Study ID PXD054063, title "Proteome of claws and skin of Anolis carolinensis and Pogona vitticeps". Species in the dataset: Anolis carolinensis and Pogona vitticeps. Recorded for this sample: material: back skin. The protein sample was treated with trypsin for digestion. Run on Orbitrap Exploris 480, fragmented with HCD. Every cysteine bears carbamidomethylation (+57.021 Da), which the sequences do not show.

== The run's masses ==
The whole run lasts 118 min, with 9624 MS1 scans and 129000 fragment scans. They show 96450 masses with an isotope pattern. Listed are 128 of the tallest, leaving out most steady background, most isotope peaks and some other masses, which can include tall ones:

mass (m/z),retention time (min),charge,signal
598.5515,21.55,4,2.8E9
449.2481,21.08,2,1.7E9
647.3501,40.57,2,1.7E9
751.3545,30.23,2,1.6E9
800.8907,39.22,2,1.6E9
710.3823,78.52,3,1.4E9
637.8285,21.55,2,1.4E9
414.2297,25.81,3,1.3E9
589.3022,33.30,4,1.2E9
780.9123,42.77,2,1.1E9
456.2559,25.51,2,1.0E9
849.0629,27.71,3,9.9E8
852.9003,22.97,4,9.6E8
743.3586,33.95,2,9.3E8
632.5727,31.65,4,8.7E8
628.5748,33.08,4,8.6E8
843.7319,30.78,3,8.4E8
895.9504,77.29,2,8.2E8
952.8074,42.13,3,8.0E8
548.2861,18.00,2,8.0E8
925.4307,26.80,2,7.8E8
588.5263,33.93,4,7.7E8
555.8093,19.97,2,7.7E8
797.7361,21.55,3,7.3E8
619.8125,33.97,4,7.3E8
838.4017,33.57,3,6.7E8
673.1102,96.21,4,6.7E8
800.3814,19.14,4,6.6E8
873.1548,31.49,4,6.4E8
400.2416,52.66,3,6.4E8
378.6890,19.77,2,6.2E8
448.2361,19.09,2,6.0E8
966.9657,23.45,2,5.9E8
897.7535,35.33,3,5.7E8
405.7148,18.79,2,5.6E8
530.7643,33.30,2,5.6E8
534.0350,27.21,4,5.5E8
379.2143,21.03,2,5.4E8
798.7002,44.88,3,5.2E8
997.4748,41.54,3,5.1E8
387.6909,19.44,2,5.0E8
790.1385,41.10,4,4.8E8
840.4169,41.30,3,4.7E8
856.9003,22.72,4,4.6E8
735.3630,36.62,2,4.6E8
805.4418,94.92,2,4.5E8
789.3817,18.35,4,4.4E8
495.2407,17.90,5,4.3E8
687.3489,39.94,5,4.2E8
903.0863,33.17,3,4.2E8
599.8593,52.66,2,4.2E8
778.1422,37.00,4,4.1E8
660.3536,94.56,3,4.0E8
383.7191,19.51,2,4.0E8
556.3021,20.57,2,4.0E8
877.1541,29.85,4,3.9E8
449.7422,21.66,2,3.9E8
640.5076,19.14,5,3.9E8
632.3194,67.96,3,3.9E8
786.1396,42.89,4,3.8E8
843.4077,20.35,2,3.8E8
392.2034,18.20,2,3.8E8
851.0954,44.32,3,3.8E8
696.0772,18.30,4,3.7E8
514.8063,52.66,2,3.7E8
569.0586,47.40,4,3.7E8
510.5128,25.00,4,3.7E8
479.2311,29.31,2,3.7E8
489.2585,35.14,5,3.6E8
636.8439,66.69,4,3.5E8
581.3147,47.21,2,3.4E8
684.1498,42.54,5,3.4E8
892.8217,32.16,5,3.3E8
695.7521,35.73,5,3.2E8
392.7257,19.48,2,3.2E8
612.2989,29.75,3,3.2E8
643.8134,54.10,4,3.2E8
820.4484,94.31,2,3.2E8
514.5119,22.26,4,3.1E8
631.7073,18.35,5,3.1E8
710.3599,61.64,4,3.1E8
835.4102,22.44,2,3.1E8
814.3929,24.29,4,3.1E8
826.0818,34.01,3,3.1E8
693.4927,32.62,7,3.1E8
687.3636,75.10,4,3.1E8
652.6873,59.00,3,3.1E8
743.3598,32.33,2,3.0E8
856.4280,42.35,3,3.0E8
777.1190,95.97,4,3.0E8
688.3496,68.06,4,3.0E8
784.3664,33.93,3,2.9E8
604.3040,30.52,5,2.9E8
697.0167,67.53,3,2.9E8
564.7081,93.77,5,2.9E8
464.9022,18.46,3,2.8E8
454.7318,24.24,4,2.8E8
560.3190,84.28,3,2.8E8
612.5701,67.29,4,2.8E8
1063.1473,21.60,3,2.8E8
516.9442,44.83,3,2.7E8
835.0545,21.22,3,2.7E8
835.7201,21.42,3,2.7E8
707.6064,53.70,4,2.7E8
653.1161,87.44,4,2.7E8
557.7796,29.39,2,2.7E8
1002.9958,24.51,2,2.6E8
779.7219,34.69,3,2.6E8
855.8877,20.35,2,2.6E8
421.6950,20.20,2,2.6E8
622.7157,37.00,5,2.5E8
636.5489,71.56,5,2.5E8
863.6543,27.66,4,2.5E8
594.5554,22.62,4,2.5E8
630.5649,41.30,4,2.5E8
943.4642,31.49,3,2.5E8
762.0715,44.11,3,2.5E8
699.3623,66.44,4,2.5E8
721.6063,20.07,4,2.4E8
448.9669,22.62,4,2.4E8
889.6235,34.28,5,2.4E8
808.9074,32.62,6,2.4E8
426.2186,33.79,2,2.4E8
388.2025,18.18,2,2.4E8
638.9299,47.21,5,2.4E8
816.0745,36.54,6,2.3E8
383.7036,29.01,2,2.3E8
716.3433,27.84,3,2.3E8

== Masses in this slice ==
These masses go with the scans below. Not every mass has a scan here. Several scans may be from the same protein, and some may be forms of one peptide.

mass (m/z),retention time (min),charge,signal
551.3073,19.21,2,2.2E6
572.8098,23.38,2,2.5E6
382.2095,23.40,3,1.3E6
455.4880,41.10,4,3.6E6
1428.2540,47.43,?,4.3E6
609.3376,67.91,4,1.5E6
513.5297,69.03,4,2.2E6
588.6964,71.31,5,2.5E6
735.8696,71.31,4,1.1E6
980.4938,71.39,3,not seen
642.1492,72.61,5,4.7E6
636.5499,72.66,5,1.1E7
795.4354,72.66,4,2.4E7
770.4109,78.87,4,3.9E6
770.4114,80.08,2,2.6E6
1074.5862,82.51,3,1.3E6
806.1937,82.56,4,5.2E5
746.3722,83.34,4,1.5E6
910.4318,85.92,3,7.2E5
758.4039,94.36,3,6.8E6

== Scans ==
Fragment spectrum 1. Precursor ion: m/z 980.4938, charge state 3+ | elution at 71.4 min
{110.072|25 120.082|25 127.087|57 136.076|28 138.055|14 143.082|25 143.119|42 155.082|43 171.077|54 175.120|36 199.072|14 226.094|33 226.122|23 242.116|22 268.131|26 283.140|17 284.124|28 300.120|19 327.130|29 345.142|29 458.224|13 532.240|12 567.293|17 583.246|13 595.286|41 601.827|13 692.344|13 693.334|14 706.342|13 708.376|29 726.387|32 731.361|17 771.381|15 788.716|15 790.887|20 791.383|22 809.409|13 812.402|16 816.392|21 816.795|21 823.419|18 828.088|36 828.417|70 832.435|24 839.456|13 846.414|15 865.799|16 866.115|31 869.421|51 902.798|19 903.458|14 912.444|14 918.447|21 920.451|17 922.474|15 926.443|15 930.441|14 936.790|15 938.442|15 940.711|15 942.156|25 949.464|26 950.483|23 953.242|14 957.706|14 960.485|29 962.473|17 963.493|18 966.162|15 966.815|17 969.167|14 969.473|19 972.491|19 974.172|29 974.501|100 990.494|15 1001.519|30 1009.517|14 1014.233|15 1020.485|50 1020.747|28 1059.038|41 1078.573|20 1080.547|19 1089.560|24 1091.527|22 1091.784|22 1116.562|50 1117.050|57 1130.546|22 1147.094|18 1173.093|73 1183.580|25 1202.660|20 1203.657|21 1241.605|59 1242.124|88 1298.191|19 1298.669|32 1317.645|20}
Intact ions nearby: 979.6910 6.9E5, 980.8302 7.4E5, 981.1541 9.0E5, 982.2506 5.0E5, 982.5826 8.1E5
Putative IDs:
- DTQLHLDDALRSQEDLKEQVAMVER [0.90]
From: Myosin-4-like (LOC110075058, A0ABM5FMB9)
Peak annotations:
110.072: immonium H
175.120: y1
199.072: b2-H2O
327.130: b3-H2O
345.142: b3
458.224: b4
567.293: a5
595.286: b5
601.827: y10^2
708.376: b6
832.435: y7
869.421: b15^2
974.501: p-H2O^3
1001.519: y17^2
1059.038: y18^2
1089.560: y9
1116.562: y19^2
1173.093: y20^2
1202.660: y10
1203.657: y10 iso1
1241.605: y21^2

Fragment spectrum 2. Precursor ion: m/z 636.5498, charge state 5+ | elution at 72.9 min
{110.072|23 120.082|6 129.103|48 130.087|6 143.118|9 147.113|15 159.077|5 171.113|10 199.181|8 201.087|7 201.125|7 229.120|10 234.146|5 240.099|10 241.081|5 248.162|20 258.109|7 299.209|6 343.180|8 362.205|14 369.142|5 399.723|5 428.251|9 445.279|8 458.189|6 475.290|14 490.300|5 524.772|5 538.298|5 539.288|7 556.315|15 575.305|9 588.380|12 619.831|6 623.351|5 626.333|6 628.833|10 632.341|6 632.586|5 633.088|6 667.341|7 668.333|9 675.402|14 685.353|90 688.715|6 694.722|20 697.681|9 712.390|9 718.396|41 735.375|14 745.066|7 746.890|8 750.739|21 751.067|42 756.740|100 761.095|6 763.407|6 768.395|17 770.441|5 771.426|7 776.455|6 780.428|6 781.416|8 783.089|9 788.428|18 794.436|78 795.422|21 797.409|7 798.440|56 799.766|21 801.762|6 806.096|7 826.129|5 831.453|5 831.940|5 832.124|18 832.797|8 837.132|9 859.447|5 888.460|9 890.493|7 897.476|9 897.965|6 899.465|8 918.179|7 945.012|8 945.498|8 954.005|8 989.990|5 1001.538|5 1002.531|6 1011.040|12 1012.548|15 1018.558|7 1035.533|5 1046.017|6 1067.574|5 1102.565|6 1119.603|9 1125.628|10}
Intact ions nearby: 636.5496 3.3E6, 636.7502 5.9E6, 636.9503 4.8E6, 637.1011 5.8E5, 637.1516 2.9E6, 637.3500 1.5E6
Putative IDs:
- KVAEQELLDASERVQLLHTQNTSLINTK [0.99]
From: Myosin-4-like (LOC110075058, A0ABM5FMB9)
Peak annotations:
110.072: immonium H
129.103: y1-H2O
130.087: y1-NH3
143.118: internal VA-CO
147.113: y1
159.077: internal AS
171.113: internal VA
201.087: internal AE
201.125: internal SL
229.120: internal LD
240.099: internal EQ-H2O
248.162: y2
258.109: internal EQ
299.209: b3
343.180: b6^2
362.205: y3
399.723: b7^2
428.251: b4
458.189: internal AEQE
475.290: y4
538.298: b5-H2O
539.288: b5-NH3
556.315: b5
588.380: y5
619.831: y11-H2O^2
628.833: y11^2
667.341: b6-H2O
668.333: b6-NH3
675.402: y6
685.353: b6
694.722: y18^3
718.396: y19^3
756.740: y20^3
770.441: a7
776.455: y7
780.428: b7-H2O
781.416: b7-NH3
794.436: y21^3
798.440: b7
801.762: b21^3
832.124: y22^3
890.493: y8
1001.538: y9-NH3
1018.558: y9
1102.565: y10-NH3
1119.603: y10

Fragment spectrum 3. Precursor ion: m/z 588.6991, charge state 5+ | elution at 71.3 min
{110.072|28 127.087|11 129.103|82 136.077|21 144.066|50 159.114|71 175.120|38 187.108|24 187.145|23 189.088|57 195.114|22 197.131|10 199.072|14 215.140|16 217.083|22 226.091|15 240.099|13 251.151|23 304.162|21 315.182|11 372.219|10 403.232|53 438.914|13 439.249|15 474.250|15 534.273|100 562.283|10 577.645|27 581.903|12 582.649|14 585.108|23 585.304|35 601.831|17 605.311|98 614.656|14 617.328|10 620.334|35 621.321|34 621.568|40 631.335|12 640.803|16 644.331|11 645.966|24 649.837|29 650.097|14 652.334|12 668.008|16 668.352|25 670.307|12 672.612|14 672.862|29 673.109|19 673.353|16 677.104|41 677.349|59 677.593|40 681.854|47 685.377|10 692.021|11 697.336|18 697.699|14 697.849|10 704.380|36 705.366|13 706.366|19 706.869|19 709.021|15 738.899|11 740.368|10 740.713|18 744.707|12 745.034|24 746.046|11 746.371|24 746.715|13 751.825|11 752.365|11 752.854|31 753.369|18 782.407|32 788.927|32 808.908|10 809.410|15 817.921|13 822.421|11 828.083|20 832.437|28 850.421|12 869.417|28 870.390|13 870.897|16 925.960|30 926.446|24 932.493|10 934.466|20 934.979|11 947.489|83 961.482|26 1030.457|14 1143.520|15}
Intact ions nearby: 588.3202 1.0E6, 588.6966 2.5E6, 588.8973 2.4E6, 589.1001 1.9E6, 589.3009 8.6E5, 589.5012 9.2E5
Same neutral mass as scan 1, at another charge and at about the same time. Shared peaks include that scan's b15^2, y1, y7 and y10^2.
Putative IDs:
- DTQLHLDDALRSQEDLKEQVAMVER [0.99]
From: Myosin-4-like (LOC110075058, A0ABM5FMB9)
Peak annotations:
110.072: immonium H
175.120: y1
189.088: a2
199.072: b2-H2O
217.083: b2
304.162: y2
403.232: y3
534.273: y4
585.108: p-H2O^5
585.304: p-NH3^5
601.831: y10^2
605.311: y5
644.331: y16^3
704.380: y6
706.366: y18^3
744.707: y19^3
746.046: b19^3
782.407: y20^3
822.421: y14-H2O^2
828.083: y21^3
832.437: y7
869.417: b15^2
925.960: b16^2
961.482: y8

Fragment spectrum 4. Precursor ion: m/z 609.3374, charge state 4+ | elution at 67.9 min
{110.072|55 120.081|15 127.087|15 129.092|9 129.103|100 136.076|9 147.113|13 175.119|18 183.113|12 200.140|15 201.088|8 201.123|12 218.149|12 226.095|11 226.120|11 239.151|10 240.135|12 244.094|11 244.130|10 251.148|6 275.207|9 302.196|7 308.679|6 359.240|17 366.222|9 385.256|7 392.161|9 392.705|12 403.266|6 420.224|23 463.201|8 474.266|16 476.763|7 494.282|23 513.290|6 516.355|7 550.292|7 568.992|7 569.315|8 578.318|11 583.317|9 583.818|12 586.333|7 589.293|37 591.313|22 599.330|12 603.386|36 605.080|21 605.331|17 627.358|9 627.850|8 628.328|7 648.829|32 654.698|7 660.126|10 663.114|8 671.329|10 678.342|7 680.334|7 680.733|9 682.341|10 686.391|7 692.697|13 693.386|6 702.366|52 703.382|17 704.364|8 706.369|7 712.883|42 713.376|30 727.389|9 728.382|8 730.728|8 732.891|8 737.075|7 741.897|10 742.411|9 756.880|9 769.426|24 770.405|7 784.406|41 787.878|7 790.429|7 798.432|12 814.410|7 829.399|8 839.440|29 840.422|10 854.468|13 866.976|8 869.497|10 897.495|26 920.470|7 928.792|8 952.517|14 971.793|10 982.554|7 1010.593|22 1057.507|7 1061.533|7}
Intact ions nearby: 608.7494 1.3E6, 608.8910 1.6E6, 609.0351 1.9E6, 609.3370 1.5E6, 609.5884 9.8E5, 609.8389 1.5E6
Putative IDs:
- NLRNTQGILKDTQLHLDDALR [0.50]
- NLRNTQGLLKDTQLHLDDALR [0.50]
Mass alone cannot separate the I and L versions.
From: Myosin-4-like (LOC110075058, A0ABM5FMB9)
Peak annotations under the best match:
110.072: immonium H
175.119: y1
200.140: a2
244.130: internal KD
251.148: internal LH
359.240: y3
366.222: b3-H2O
392.705: b7^2
420.224: y7^2
474.266: y4
476.763: y8^2
513.290: y13^3
578.318: b15^3
589.293: y5
591.313: y10^2
599.330: b5
605.080: p-NH3^4
605.331: p-NH3^4 iso1
627.358: b11^2
648.829: y11^2
692.697: b18^3
702.366: y6
704.364: y12-NH3^2
712.883: y12^2
727.389: b6
732.891: b13-H2O^2
741.897: b13^2
769.426: y13^2
784.406: b7
798.432: b14^2
839.440: y7
854.468: y15^2
866.976: b15^2
869.497: a8
897.495: b8
952.517: y8
1010.593: b9

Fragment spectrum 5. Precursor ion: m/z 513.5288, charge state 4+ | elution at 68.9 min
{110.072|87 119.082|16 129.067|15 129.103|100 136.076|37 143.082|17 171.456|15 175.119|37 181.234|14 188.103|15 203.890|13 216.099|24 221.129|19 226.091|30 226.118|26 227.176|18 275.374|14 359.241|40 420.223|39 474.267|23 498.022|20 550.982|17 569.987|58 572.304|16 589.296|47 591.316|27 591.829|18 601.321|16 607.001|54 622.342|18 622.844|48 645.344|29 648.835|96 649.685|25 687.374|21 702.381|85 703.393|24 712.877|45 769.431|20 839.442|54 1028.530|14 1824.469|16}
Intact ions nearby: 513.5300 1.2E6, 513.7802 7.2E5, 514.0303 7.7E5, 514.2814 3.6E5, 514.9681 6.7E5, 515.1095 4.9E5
Putative IDs:
- NTQGILKDTQLHLDDALR [0.50]
- NTQGLLKDTQLHLDDALR [0.50]
Mass alone cannot separate the I and L versions.
From: Myosin-4-like (LOC110075058, A0ABM5FMB9)
Peak annotations under the best match:
110.072: immonium H
175.119: y1
188.103: a2
216.099: b2
227.176: internal IL
359.241: y3
420.223: y7^2
474.267: y4
550.982: y14^3
569.987: y15^3
589.296: y5
591.316: y10^2
648.835: y11^2
702.381: y6
712.877: y12^2
769.431: y13^2
839.442: y7

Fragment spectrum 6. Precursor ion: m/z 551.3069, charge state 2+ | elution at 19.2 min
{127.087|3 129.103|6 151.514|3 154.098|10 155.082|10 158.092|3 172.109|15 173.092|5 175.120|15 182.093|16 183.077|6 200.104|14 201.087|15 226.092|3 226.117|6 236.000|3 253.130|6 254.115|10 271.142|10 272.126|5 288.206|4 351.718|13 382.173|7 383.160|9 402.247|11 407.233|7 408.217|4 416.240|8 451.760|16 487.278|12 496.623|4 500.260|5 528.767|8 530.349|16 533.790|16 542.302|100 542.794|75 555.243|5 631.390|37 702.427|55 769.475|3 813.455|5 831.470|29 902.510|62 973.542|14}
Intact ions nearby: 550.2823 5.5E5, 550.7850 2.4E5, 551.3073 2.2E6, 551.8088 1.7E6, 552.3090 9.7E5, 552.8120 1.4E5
Putative IDs:
- QAAEATKNLR [0.99]
From: Myosin-4-like (LOC110075058, A0ABM5FMB9)
Peak annotations:
155.082: internal AT-H2O
158.092: y1-NH3
172.109: a2
173.092: internal AT
175.120: y1
182.093: b2-H2O
183.077: b2-NH3
200.104: b2
201.087: internal AE
253.130: b3-H2O
254.115: b3-NH3
271.142: b3
272.126: internal AAE
288.206: y2
351.718: y6^2
382.173: b4-H2O
383.160: b4-NH3
402.247: y3
407.233: y7-H2O^2
416.240: y7^2
451.760: y8^2
487.278: y9^2
530.349: y4
542.302: p-H2O^2
542.794: p-NH3^2
555.243: b6-NH3
631.390: y5
702.427: y6
813.455: y7-H2O
831.470: y7
902.510: y8
973.542: y9

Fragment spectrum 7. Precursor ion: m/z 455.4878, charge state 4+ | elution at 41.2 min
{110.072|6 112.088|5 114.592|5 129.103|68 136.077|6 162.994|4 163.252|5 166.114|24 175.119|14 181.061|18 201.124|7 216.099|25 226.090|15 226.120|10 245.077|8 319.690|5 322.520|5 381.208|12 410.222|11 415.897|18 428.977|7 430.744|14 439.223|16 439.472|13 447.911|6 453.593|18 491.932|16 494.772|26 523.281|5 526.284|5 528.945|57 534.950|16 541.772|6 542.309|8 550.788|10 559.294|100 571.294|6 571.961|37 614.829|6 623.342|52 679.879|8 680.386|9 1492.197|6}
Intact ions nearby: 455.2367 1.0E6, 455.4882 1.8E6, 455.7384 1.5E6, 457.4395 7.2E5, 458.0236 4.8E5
Putative IDs:
- SQEDLKEQVAMVERR with an M+1 precursor [0.99]
From: Myosin-4-like (LOC110075058, A0ABM5FMB9)
Peak annotations:
112.088: immonium R-NH3
166.114: y2^2
175.119: y1
216.099: b2
245.077: internal ED
381.208: y6^2
415.897: y10^3
430.744: y7^2
453.593: y11^3
491.932: y12^3
494.772: y8^2
534.950: y13^3
542.309: y4-NH3
559.294: y9^2
614.829: y10-NH3^2
623.342: y10^2
679.879: y11^2
680.386: y11^2 iso1

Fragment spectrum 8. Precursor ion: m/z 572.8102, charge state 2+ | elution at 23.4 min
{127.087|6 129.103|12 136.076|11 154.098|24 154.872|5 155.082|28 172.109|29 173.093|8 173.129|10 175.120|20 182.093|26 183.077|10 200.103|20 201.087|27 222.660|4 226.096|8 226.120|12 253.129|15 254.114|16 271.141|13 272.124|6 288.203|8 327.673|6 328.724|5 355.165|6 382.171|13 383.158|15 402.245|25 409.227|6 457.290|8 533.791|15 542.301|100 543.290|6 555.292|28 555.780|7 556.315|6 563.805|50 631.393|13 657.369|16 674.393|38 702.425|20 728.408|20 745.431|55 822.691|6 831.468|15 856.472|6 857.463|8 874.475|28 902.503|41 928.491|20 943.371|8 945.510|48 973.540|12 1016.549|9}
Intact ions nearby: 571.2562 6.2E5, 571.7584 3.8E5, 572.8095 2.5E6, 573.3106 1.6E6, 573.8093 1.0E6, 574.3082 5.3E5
Compared with scan 6, this peptide measures about 43.01 Da heavier. The peaks in common include that scan's b2, b3, y1, y2 and y3. Shifted by that mass: scan 6's y5 to 674.393, y6 to 745.431, y7 to 874.475, y8 to 945.510, y9 to 1016.549.
Putative IDs:
- QAAEATK[+43.0058]NLR [0.90]
From: Myosin-4-like (LOC110075058, A0ABM5FMB9)
Peak annotations:
155.082: internal AT-H2O
172.109: a2
173.093: internal AT
175.120: y1
182.093: b2-H2O
183.077: b2-NH3
200.103: b2
201.087: internal AE
253.129: b3-H2O
254.114: b3-NH3
271.141: b3
272.124: internal AAE
288.203: y2
382.171: b4-H2O
383.158: b4-NH3
402.245: y3
556.315: y4-NH3
563.805: p-H2O^2
657.369: y5-NH3
674.393: y5
728.408: y6-NH3
745.431: y6
856.472: y7-H2O
874.475: y7
928.491: y8-NH3
945.510: y8
1016.549: y9

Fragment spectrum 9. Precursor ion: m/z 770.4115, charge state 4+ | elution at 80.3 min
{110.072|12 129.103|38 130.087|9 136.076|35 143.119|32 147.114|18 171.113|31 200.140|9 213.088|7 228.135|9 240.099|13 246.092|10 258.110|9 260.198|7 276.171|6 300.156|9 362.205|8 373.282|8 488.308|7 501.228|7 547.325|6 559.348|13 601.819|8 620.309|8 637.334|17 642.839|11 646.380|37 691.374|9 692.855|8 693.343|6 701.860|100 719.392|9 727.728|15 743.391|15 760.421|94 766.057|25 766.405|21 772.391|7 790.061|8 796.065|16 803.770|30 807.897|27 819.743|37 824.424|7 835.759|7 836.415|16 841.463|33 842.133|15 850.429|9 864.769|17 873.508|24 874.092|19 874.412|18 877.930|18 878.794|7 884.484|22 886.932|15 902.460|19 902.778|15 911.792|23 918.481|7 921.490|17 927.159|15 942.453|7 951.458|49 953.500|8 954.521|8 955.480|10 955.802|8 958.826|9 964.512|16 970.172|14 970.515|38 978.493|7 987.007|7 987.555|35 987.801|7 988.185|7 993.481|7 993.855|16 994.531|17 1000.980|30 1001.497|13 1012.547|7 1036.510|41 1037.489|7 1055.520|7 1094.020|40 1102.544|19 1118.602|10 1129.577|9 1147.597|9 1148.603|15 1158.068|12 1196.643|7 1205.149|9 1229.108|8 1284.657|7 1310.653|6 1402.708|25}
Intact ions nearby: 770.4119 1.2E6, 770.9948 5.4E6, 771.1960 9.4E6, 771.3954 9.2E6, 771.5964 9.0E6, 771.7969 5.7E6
Against scan 2, this peptide measures about 100.10 Da lighter. Shared peaks include that scan's y1 and y3. Moved by the same mass: that scan's y9 to 918.481 (y8 here).
Putative IDs:
- VAEQELLDASERVQLLHTQNTS[+27.9949]LINTK [0.60]
- VAEQELLDASERVQLLHTQNT[+27.9949]SLINTK [0.20]
Localization is not certain.
From: Myosin-4-like (LOC110075058, A0ABM5FMB9), if the peptide is right
Peak annotations under the best match:
110.072: immonium H
129.103: y1-H2O
130.087: y1-NH3
143.119: a2
147.114: y1
171.113: b2
300.156: b3
362.205: y3
642.839: y11^2
727.728: y19^3
766.405: b7-NH3
803.770: y21^3
841.463: y22^3
884.484: y23^3
918.481: y8
927.159: y24^3
970.172: y25^3
970.515: y25^3 iso1
993.855: y26^3
1129.577: y10-H2O
1147.597: y10
1148.603: y20^2
1196.643: y21-NH3^2
1205.149: y21^2
1284.657: y11

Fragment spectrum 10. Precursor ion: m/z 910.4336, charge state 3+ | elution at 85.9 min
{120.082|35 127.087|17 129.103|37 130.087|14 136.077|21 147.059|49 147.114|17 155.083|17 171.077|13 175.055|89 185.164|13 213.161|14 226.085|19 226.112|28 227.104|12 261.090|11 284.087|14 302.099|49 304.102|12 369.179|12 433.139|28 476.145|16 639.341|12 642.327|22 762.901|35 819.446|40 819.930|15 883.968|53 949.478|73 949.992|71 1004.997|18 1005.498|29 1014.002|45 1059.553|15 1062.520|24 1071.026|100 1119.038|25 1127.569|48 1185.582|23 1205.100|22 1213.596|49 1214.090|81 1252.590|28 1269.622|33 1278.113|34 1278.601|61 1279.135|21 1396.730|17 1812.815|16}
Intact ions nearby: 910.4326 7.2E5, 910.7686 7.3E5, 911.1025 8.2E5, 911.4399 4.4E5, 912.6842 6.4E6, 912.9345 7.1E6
Putative IDs:
- [+43.0058]-MEGDLNEMEIQLSHANRQAAEATK [0.85]
From: Myosin-4-like (LOC110075058, A0ABM5FMB9)
Peak annotations:
129.103: y1-H2O
130.087: y1-NH3
147.059: a1
147.114: y1
175.055: b1
261.090: internal EM
284.087: internal EGD-H2O
302.099: internal EGD
304.102: b2
476.145: b4
642.327: y12^2
762.901: y14^2
819.446: y15^2
883.968: y16^2
949.478: y17^2
1004.997: y18-H2O^2
1005.498: y18-NH3^2
1014.002: y18^2
1059.553: y10
1062.520: y19-NH3^2
1071.026: y19^2
1119.038: y20-NH3^2
1127.569: y20^2
1205.100: y22-NH3^2
1213.596: y22^2
1214.090: y22^2 iso1
1269.622: y23-NH3^2
1278.113: y23^2
1396.730: y13

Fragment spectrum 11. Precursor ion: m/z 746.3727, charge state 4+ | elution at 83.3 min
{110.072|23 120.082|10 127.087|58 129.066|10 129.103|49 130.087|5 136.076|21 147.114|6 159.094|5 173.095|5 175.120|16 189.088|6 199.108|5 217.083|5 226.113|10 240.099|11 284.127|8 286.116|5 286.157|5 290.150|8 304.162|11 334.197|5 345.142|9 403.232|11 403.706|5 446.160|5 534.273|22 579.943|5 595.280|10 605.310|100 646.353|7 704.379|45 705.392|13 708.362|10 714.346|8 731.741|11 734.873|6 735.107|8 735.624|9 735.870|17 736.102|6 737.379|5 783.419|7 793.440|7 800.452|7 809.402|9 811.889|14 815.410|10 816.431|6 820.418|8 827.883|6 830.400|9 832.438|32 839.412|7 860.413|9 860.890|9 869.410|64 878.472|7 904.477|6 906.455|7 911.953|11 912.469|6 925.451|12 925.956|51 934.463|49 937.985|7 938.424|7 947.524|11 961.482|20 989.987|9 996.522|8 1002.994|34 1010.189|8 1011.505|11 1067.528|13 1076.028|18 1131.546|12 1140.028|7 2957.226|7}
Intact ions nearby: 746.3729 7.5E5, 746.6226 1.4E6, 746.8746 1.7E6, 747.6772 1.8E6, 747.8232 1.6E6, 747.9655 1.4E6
Compared with scan 1, this peptide measures about 43.00 Da heavier. The peaks in common include scan 1's b3, b15^2, y1 and y7.
Putative IDs:
- DTQLHLDDALRSQEDLK[+43.0058]EQVAMVER [0.90]
From: Myosin-4-like (LOC110075058, A0ABM5FMB9)
Peak annotations:
110.072: immonium H
175.120: y1
189.088: a2
217.083: b2
304.162: y2
345.142: b3
403.232: y3
534.273: y4
579.943: b15^3
605.310: y5
704.379: y6
809.402: y13^2
811.889: b14^2
815.410: y7-NH3
832.438: y7
860.890: b15-NH3^2
869.410: b15^2
925.956: b16^2
938.424: b8
961.482: y8
1002.994: b17-NH3^2
1011.505: b17^2
1076.028: b18^2
1131.546: b19-NH3^2

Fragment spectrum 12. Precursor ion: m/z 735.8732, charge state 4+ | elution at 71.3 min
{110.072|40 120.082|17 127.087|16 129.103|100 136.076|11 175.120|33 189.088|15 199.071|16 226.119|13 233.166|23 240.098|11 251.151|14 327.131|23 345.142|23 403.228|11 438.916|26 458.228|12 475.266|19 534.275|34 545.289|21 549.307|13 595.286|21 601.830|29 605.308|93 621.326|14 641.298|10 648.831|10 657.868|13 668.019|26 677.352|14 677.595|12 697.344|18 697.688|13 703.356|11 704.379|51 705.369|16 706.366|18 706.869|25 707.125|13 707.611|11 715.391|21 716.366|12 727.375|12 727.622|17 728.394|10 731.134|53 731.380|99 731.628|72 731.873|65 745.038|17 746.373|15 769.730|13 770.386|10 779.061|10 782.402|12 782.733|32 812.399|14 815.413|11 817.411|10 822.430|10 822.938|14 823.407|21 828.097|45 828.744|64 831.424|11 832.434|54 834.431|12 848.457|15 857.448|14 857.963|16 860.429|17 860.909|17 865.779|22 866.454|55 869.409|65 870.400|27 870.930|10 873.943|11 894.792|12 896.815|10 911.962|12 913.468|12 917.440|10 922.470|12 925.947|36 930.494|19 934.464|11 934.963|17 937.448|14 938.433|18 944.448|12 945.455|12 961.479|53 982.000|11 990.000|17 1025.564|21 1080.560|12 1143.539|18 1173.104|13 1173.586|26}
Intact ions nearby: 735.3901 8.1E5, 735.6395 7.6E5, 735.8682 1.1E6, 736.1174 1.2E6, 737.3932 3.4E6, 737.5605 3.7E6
Putative IDs:
- DTQLHLDDALRSQEDLKEQVAMVER with an M+1 precursor [0.99]
From: Myosin-4-like (LOC110075058, A0ABM5FMB9)
Peak annotations:
110.072: immonium H
175.120: y1
189.088: a2
199.071: b2-H2O
327.131: b3-H2O
345.142: b3
403.228: y3
458.228: b4
534.275: y4
545.289: y9^2
595.286: b5
601.830: y10^2
605.308: y5
668.019: y17^3
703.356: b18^3
704.379: y6
706.366: y18^3
706.869: y24^4
707.125: y24^4 iso1
779.061: b20^3
782.402: y20^3
782.733: y20^3 iso1
815.413: y7-NH3
823.407: b7
828.097: y21^3
831.424: y14^2
832.434: y7
860.909: b15-NH3^2
865.779: y22^3
869.409: b15^2
917.440: b16-NH3^2
922.470: b24^3
925.947: b16^2
938.433: b8
944.448: y8-NH3
945.455: y8-NH3 iso1
961.479: y8
990.000: b17^2
1173.104: y20^2

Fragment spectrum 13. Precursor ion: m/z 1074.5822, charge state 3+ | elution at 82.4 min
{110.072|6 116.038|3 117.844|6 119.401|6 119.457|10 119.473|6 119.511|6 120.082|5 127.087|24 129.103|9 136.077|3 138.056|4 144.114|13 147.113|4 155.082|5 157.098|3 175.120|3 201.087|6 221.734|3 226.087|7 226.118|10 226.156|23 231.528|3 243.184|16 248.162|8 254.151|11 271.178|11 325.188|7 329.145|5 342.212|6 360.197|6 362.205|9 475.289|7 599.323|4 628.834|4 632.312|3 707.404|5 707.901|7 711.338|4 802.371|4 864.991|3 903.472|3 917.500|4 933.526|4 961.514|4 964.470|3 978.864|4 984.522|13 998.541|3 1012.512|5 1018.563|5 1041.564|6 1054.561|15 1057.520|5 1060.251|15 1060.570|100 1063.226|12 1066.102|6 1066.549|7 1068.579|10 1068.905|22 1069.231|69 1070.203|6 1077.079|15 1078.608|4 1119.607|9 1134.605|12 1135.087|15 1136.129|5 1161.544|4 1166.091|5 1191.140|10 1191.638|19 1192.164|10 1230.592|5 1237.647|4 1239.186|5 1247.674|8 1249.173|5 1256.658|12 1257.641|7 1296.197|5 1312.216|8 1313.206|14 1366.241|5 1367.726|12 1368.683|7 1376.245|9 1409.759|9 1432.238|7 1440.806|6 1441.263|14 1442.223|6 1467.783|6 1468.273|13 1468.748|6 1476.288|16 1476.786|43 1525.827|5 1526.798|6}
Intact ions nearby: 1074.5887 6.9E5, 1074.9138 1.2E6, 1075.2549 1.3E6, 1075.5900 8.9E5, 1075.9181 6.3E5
Against scan 2, this peptide measures about 43.01 Da heavier. Recurring here: that scan's y1, y2, y3, y4, y9, y10 and y11^2. Shifted by that mass: scan 2's b3 to 342.212, b5 to 599.323.
Putative IDs:
- K[+43.0058]VAEQELLDASERVQLLHTQNTSLINTK [0.90]
From: Myosin-4-like (LOC110075058, A0ABM5FMB9)
Peak annotations:
110.072: immonium H
127.087: b2-H2O^2
129.103: y1-H2O
144.114: a1
147.113: y1
243.184: a2
248.162: y2
254.151: b2-NH3
271.178: b2
325.188: b3-NH3
329.145: internal AEQ
342.212: b3
362.205: y3
475.289: y4
599.323: b5
628.834: y11^2
711.338: b6-NH3
933.526: y16^2
984.522: y26^3
1018.563: y9
1041.564: y18^2
1068.579: p-H2O^3
1068.905: p-NH3^3
1069.231: p-NH3^3 iso1
1077.079: y19^2
1119.607: y10
1134.605: y20^2
1191.140: y21^2
1191.638: y21^2 iso1
1239.186: y22-NH3^2
1247.674: y22^2
1256.658: y11
1312.216: y23^2
1367.726: y24-NH3^2
1376.245: y24^2
1432.238: y25-NH3^2
1467.783: y26-NH3^2
1468.273: y26-NH3^2 iso1
1476.288: y26^2
1476.786: y26^2 iso1
1525.827: y27^2

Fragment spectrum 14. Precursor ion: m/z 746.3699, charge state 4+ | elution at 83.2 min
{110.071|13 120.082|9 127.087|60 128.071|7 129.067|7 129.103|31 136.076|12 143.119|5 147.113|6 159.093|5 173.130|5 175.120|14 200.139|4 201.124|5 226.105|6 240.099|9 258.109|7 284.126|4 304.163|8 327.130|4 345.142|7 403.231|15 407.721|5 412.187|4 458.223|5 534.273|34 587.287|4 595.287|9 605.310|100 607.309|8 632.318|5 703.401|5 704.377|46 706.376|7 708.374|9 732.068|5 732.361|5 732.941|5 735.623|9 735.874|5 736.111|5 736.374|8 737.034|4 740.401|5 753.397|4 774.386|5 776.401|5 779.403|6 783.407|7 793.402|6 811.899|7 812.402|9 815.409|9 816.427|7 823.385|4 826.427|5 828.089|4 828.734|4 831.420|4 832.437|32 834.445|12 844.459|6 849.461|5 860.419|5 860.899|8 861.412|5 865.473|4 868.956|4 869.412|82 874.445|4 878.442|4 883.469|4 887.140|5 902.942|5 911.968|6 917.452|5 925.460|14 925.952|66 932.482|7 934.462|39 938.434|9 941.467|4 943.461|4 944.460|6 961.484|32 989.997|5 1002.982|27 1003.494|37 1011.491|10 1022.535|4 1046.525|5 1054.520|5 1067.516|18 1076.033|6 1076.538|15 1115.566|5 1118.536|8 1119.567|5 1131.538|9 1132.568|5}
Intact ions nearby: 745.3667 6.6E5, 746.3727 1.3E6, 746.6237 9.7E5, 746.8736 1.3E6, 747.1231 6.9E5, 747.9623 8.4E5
The same precursor as scan 11 and at about the same time. Recurring here: that scan's y1, y2, y3, y4, y5, y6, y7 and y8.
Putative IDs:
- DTQLHLDDALRSQEDLK[+43.0058]EQVAMVER [0.90]
From: Myosin-4-like (LOC110075058, A0ABM5FMB9)
Peak annotations:
110.071: immonium H
175.120: y1
240.099: internal QE-H2O
258.109: internal QE
304.163: y2
327.130: b3-H2O
345.142: b3
403.231: y3
407.721: y7-H2O^2
458.223: b4
534.273: y4
595.287: b5
605.310: y5
704.377: y6
708.374: b6
736.374: y12-H2O^2
793.402: b20^3
811.899: b14^2
812.402: b14^2 iso1
815.409: y7-NH3
823.385: b7
832.437: y7
860.899: b15-NH3^2
869.412: b15^2
917.452: b16-NH3^2
925.952: b16^2
938.434: b8
943.461: y8-H2O
944.460: y8-NH3
961.484: y8
1002.982: b17-NH3^2
1011.491: b17^2
1067.516: b18-NH3^2
1076.033: b18^2
1076.538: b18^2 iso1
1115.566: y9-NH3
1131.538: b19-NH3^2
1132.568: y9

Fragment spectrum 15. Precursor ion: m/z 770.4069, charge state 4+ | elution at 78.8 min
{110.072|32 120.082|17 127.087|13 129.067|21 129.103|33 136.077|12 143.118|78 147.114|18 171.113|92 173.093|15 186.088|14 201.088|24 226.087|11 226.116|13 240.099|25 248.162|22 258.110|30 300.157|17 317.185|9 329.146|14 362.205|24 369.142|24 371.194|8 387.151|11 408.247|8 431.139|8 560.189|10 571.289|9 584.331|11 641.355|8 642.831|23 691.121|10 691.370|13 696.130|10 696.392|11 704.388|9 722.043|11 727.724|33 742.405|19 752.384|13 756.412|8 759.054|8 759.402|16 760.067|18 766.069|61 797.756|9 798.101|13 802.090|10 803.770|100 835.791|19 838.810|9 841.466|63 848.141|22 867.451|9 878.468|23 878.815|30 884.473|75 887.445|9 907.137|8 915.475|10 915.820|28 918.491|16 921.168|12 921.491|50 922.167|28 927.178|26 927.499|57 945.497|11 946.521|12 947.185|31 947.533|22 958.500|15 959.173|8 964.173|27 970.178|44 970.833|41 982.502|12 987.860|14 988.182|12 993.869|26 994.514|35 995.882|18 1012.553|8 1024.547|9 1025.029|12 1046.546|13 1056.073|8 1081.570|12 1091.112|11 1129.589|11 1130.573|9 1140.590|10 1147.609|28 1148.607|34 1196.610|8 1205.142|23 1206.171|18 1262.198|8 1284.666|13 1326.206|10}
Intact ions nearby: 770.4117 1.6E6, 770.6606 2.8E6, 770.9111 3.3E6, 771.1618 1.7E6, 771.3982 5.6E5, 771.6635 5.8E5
Relative to scan 2, this peptide measures about 100.11 Da lighter. Recurring here: scan 2's y1, y2 and y3.
Putative IDs:
- VAEQELLDASERVQLLHTQNTS[+27.9949]LINTK [0.65]
- VAEQELLDASERVQLLHTQNT[+27.9949]SLINTK [0.20]
Localization is not certain.
From: Myosin-4-like (LOC110075058, A0ABM5FMB9)
Peak annotations under the best match:
110.072: immonium H
129.103: y1-H2O
143.118: a2
147.114: y1
171.113: b2
173.093: y3-NH3^2
201.088: internal AE
240.099: internal EQ-H2O
248.162: y2
258.110: internal EQ
300.157: b3
329.146: internal AEQ
362.205: y3
369.142: internal EQE-H2O
371.194: internal QEL
387.151: internal EQE
642.831: y11^2
727.724: y19^3
759.054: b20^3
766.069: y20^3
803.770: y21^3
841.466: y22^3
884.473: y23^3
918.491: y8
947.533: y16^2
970.178: y25^3
993.869: y26^3
1046.546: y9
1129.589: y10-H2O
1130.573: y10-NH3
1147.609: y10
1148.607: y20^2
1205.142: y21^2
1284.666: y11
1326.206: y23^2

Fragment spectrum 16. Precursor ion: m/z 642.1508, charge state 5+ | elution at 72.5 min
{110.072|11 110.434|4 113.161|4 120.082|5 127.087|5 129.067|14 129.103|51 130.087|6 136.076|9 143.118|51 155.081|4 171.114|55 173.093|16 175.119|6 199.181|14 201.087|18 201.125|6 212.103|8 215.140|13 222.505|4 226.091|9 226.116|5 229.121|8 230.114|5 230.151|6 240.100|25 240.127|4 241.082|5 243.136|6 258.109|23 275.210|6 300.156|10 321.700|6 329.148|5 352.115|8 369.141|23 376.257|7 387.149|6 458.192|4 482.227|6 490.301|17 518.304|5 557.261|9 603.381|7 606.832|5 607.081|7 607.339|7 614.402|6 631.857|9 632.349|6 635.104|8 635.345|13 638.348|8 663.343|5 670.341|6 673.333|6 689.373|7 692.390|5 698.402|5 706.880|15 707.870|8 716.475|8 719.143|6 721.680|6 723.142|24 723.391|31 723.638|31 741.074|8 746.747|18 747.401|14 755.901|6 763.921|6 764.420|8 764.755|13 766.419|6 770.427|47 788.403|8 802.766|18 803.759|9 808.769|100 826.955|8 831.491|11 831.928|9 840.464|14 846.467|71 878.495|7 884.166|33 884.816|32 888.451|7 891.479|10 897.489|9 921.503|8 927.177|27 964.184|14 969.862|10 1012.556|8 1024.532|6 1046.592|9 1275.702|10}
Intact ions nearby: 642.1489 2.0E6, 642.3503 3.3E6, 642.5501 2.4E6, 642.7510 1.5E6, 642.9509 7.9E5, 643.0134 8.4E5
Putative IDs:
- VAEQELLDASERVQLLHTQNTS[+27.9949]LINTKK [0.80]
- VAEQELLDASERVQLLHTQNT[+27.9949]SLINTKK [0.05]
Localization is not certain.
From: Myosin-4-like (LOC110075058, A0ABM5FMB9)
Peak annotations under the best match:
110.072: immonium H
129.103: y1-H2O
130.087: y1-NH3
143.118: a2
171.114: b2
173.093: internal AE-CO
201.087: internal AE
201.125: internal LD-CO
212.103: internal TQ-H2O
215.140: internal EL-CO
229.121: internal LD
230.114: internal TQ
230.151: internal TK
240.100: internal EQ-H2O
243.136: internal EL
258.109: internal EQ
275.210: y2
300.156: b3
329.148: internal AEQ
376.257: y3
458.192: internal AEQE
490.301: y4
557.261: b5
603.381: y5
638.348: y11^2
670.341: b6
706.880: y12^2
716.475: y6
746.747: y19^3
770.427: y20^3
808.769: y21^3
831.491: y7
846.467: y22^3
884.166: y23^3
927.177: y24^3
969.862: y25^3
1046.592: y9
1275.702: y11

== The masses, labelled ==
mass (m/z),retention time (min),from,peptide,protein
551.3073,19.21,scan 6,QAAEATKNLR,Myosin-4-like (A0ABM5FMB9)
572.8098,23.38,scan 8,QAAEATK[+43.0058]NLR,Myosin-4-like (A0ABM5FMB9)
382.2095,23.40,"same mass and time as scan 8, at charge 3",QAAEATK[+43.0058]NLR,Myosin-4-like (A0ABM5FMB9)
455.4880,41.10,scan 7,SQEDLKEQVAMVERR with an M+1 precursor,Myosin-4-like (A0ABM5FMB9)
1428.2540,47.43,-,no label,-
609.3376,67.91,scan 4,NLRNTQGILKDTQLHLDDALR (I or L uncertain),Myosin-4-like (A0ABM5FMB9)
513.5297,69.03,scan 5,NTQGILKDTQLHLDDALR (I or L uncertain),Myosin-4-like (A0ABM5FMB9)
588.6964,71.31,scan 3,DTQLHLDDALRSQEDLKEQVAMVER,Myosin-4-like (A0ABM5FMB9)
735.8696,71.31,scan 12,DTQLHLDDALRSQEDLKEQVAMVER with an M+1 precursor,Myosin-4-like (A0ABM5FMB9)
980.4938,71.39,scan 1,DTQLHLDDALRSQEDLKEQVAMVER,Myosin-4-like (A0ABM5FMB9)
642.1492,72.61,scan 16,VAEQELLDASERVQLLHTQNTS[+27.9949]LINTKK (site uncertain),Myosin-4-like (A0ABM5FMB9)
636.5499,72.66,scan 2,KVAEQELLDASERVQLLHTQNTSLINTK,Myosin-4-like (A0ABM5FMB9)
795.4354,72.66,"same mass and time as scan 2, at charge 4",KVAEQELLDASERVQLLHTQNTSLINTK,Myosin-4-like (A0ABM5FMB9)
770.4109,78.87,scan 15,VAEQELLDASERVQLLHTQNTS[+27.9949]LINTK (site uncertain),Myosin-4-like (A0ABM5FMB9)
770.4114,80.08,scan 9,VAEQELLDASERVQLLHTQNTS[+27.9949]LINTK (uncertain),"Myosin-4-like (A0ABM5FMB9), if the peptide is right"
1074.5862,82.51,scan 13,K[+43.0058]VAEQELLDASERVQLLHTQNTSLINTK,Myosin-4-like (A0ABM5FMB9)
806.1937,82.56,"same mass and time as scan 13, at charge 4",K[+43.0058]VAEQELLDASERVQLLHTQNTSLINTK,Myosin-4-like (A0ABM5FMB9)
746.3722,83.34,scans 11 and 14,DTQLHLDDALRSQEDLK[+43.0058]EQVAMVER,Myosin-4-like (A0ABM5FMB9)
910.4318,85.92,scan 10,[+43.0058]-MEGDLNEMEIQLSHANRQAAEATK,Myosin-4-like (A0ABM5FMB9)
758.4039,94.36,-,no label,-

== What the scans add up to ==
- Scans 1, 2, 3, 4, 5, 6, 7, 8, 10, 11, 12, 13, 14, 15 and 16: 9 peptides of Myosin-4-like (LOC110075058, A0ABM5FMB9). These scans cover residues 1619-1678 and 1701-1729 of its 1936 residues. Scan 9 may belong here too.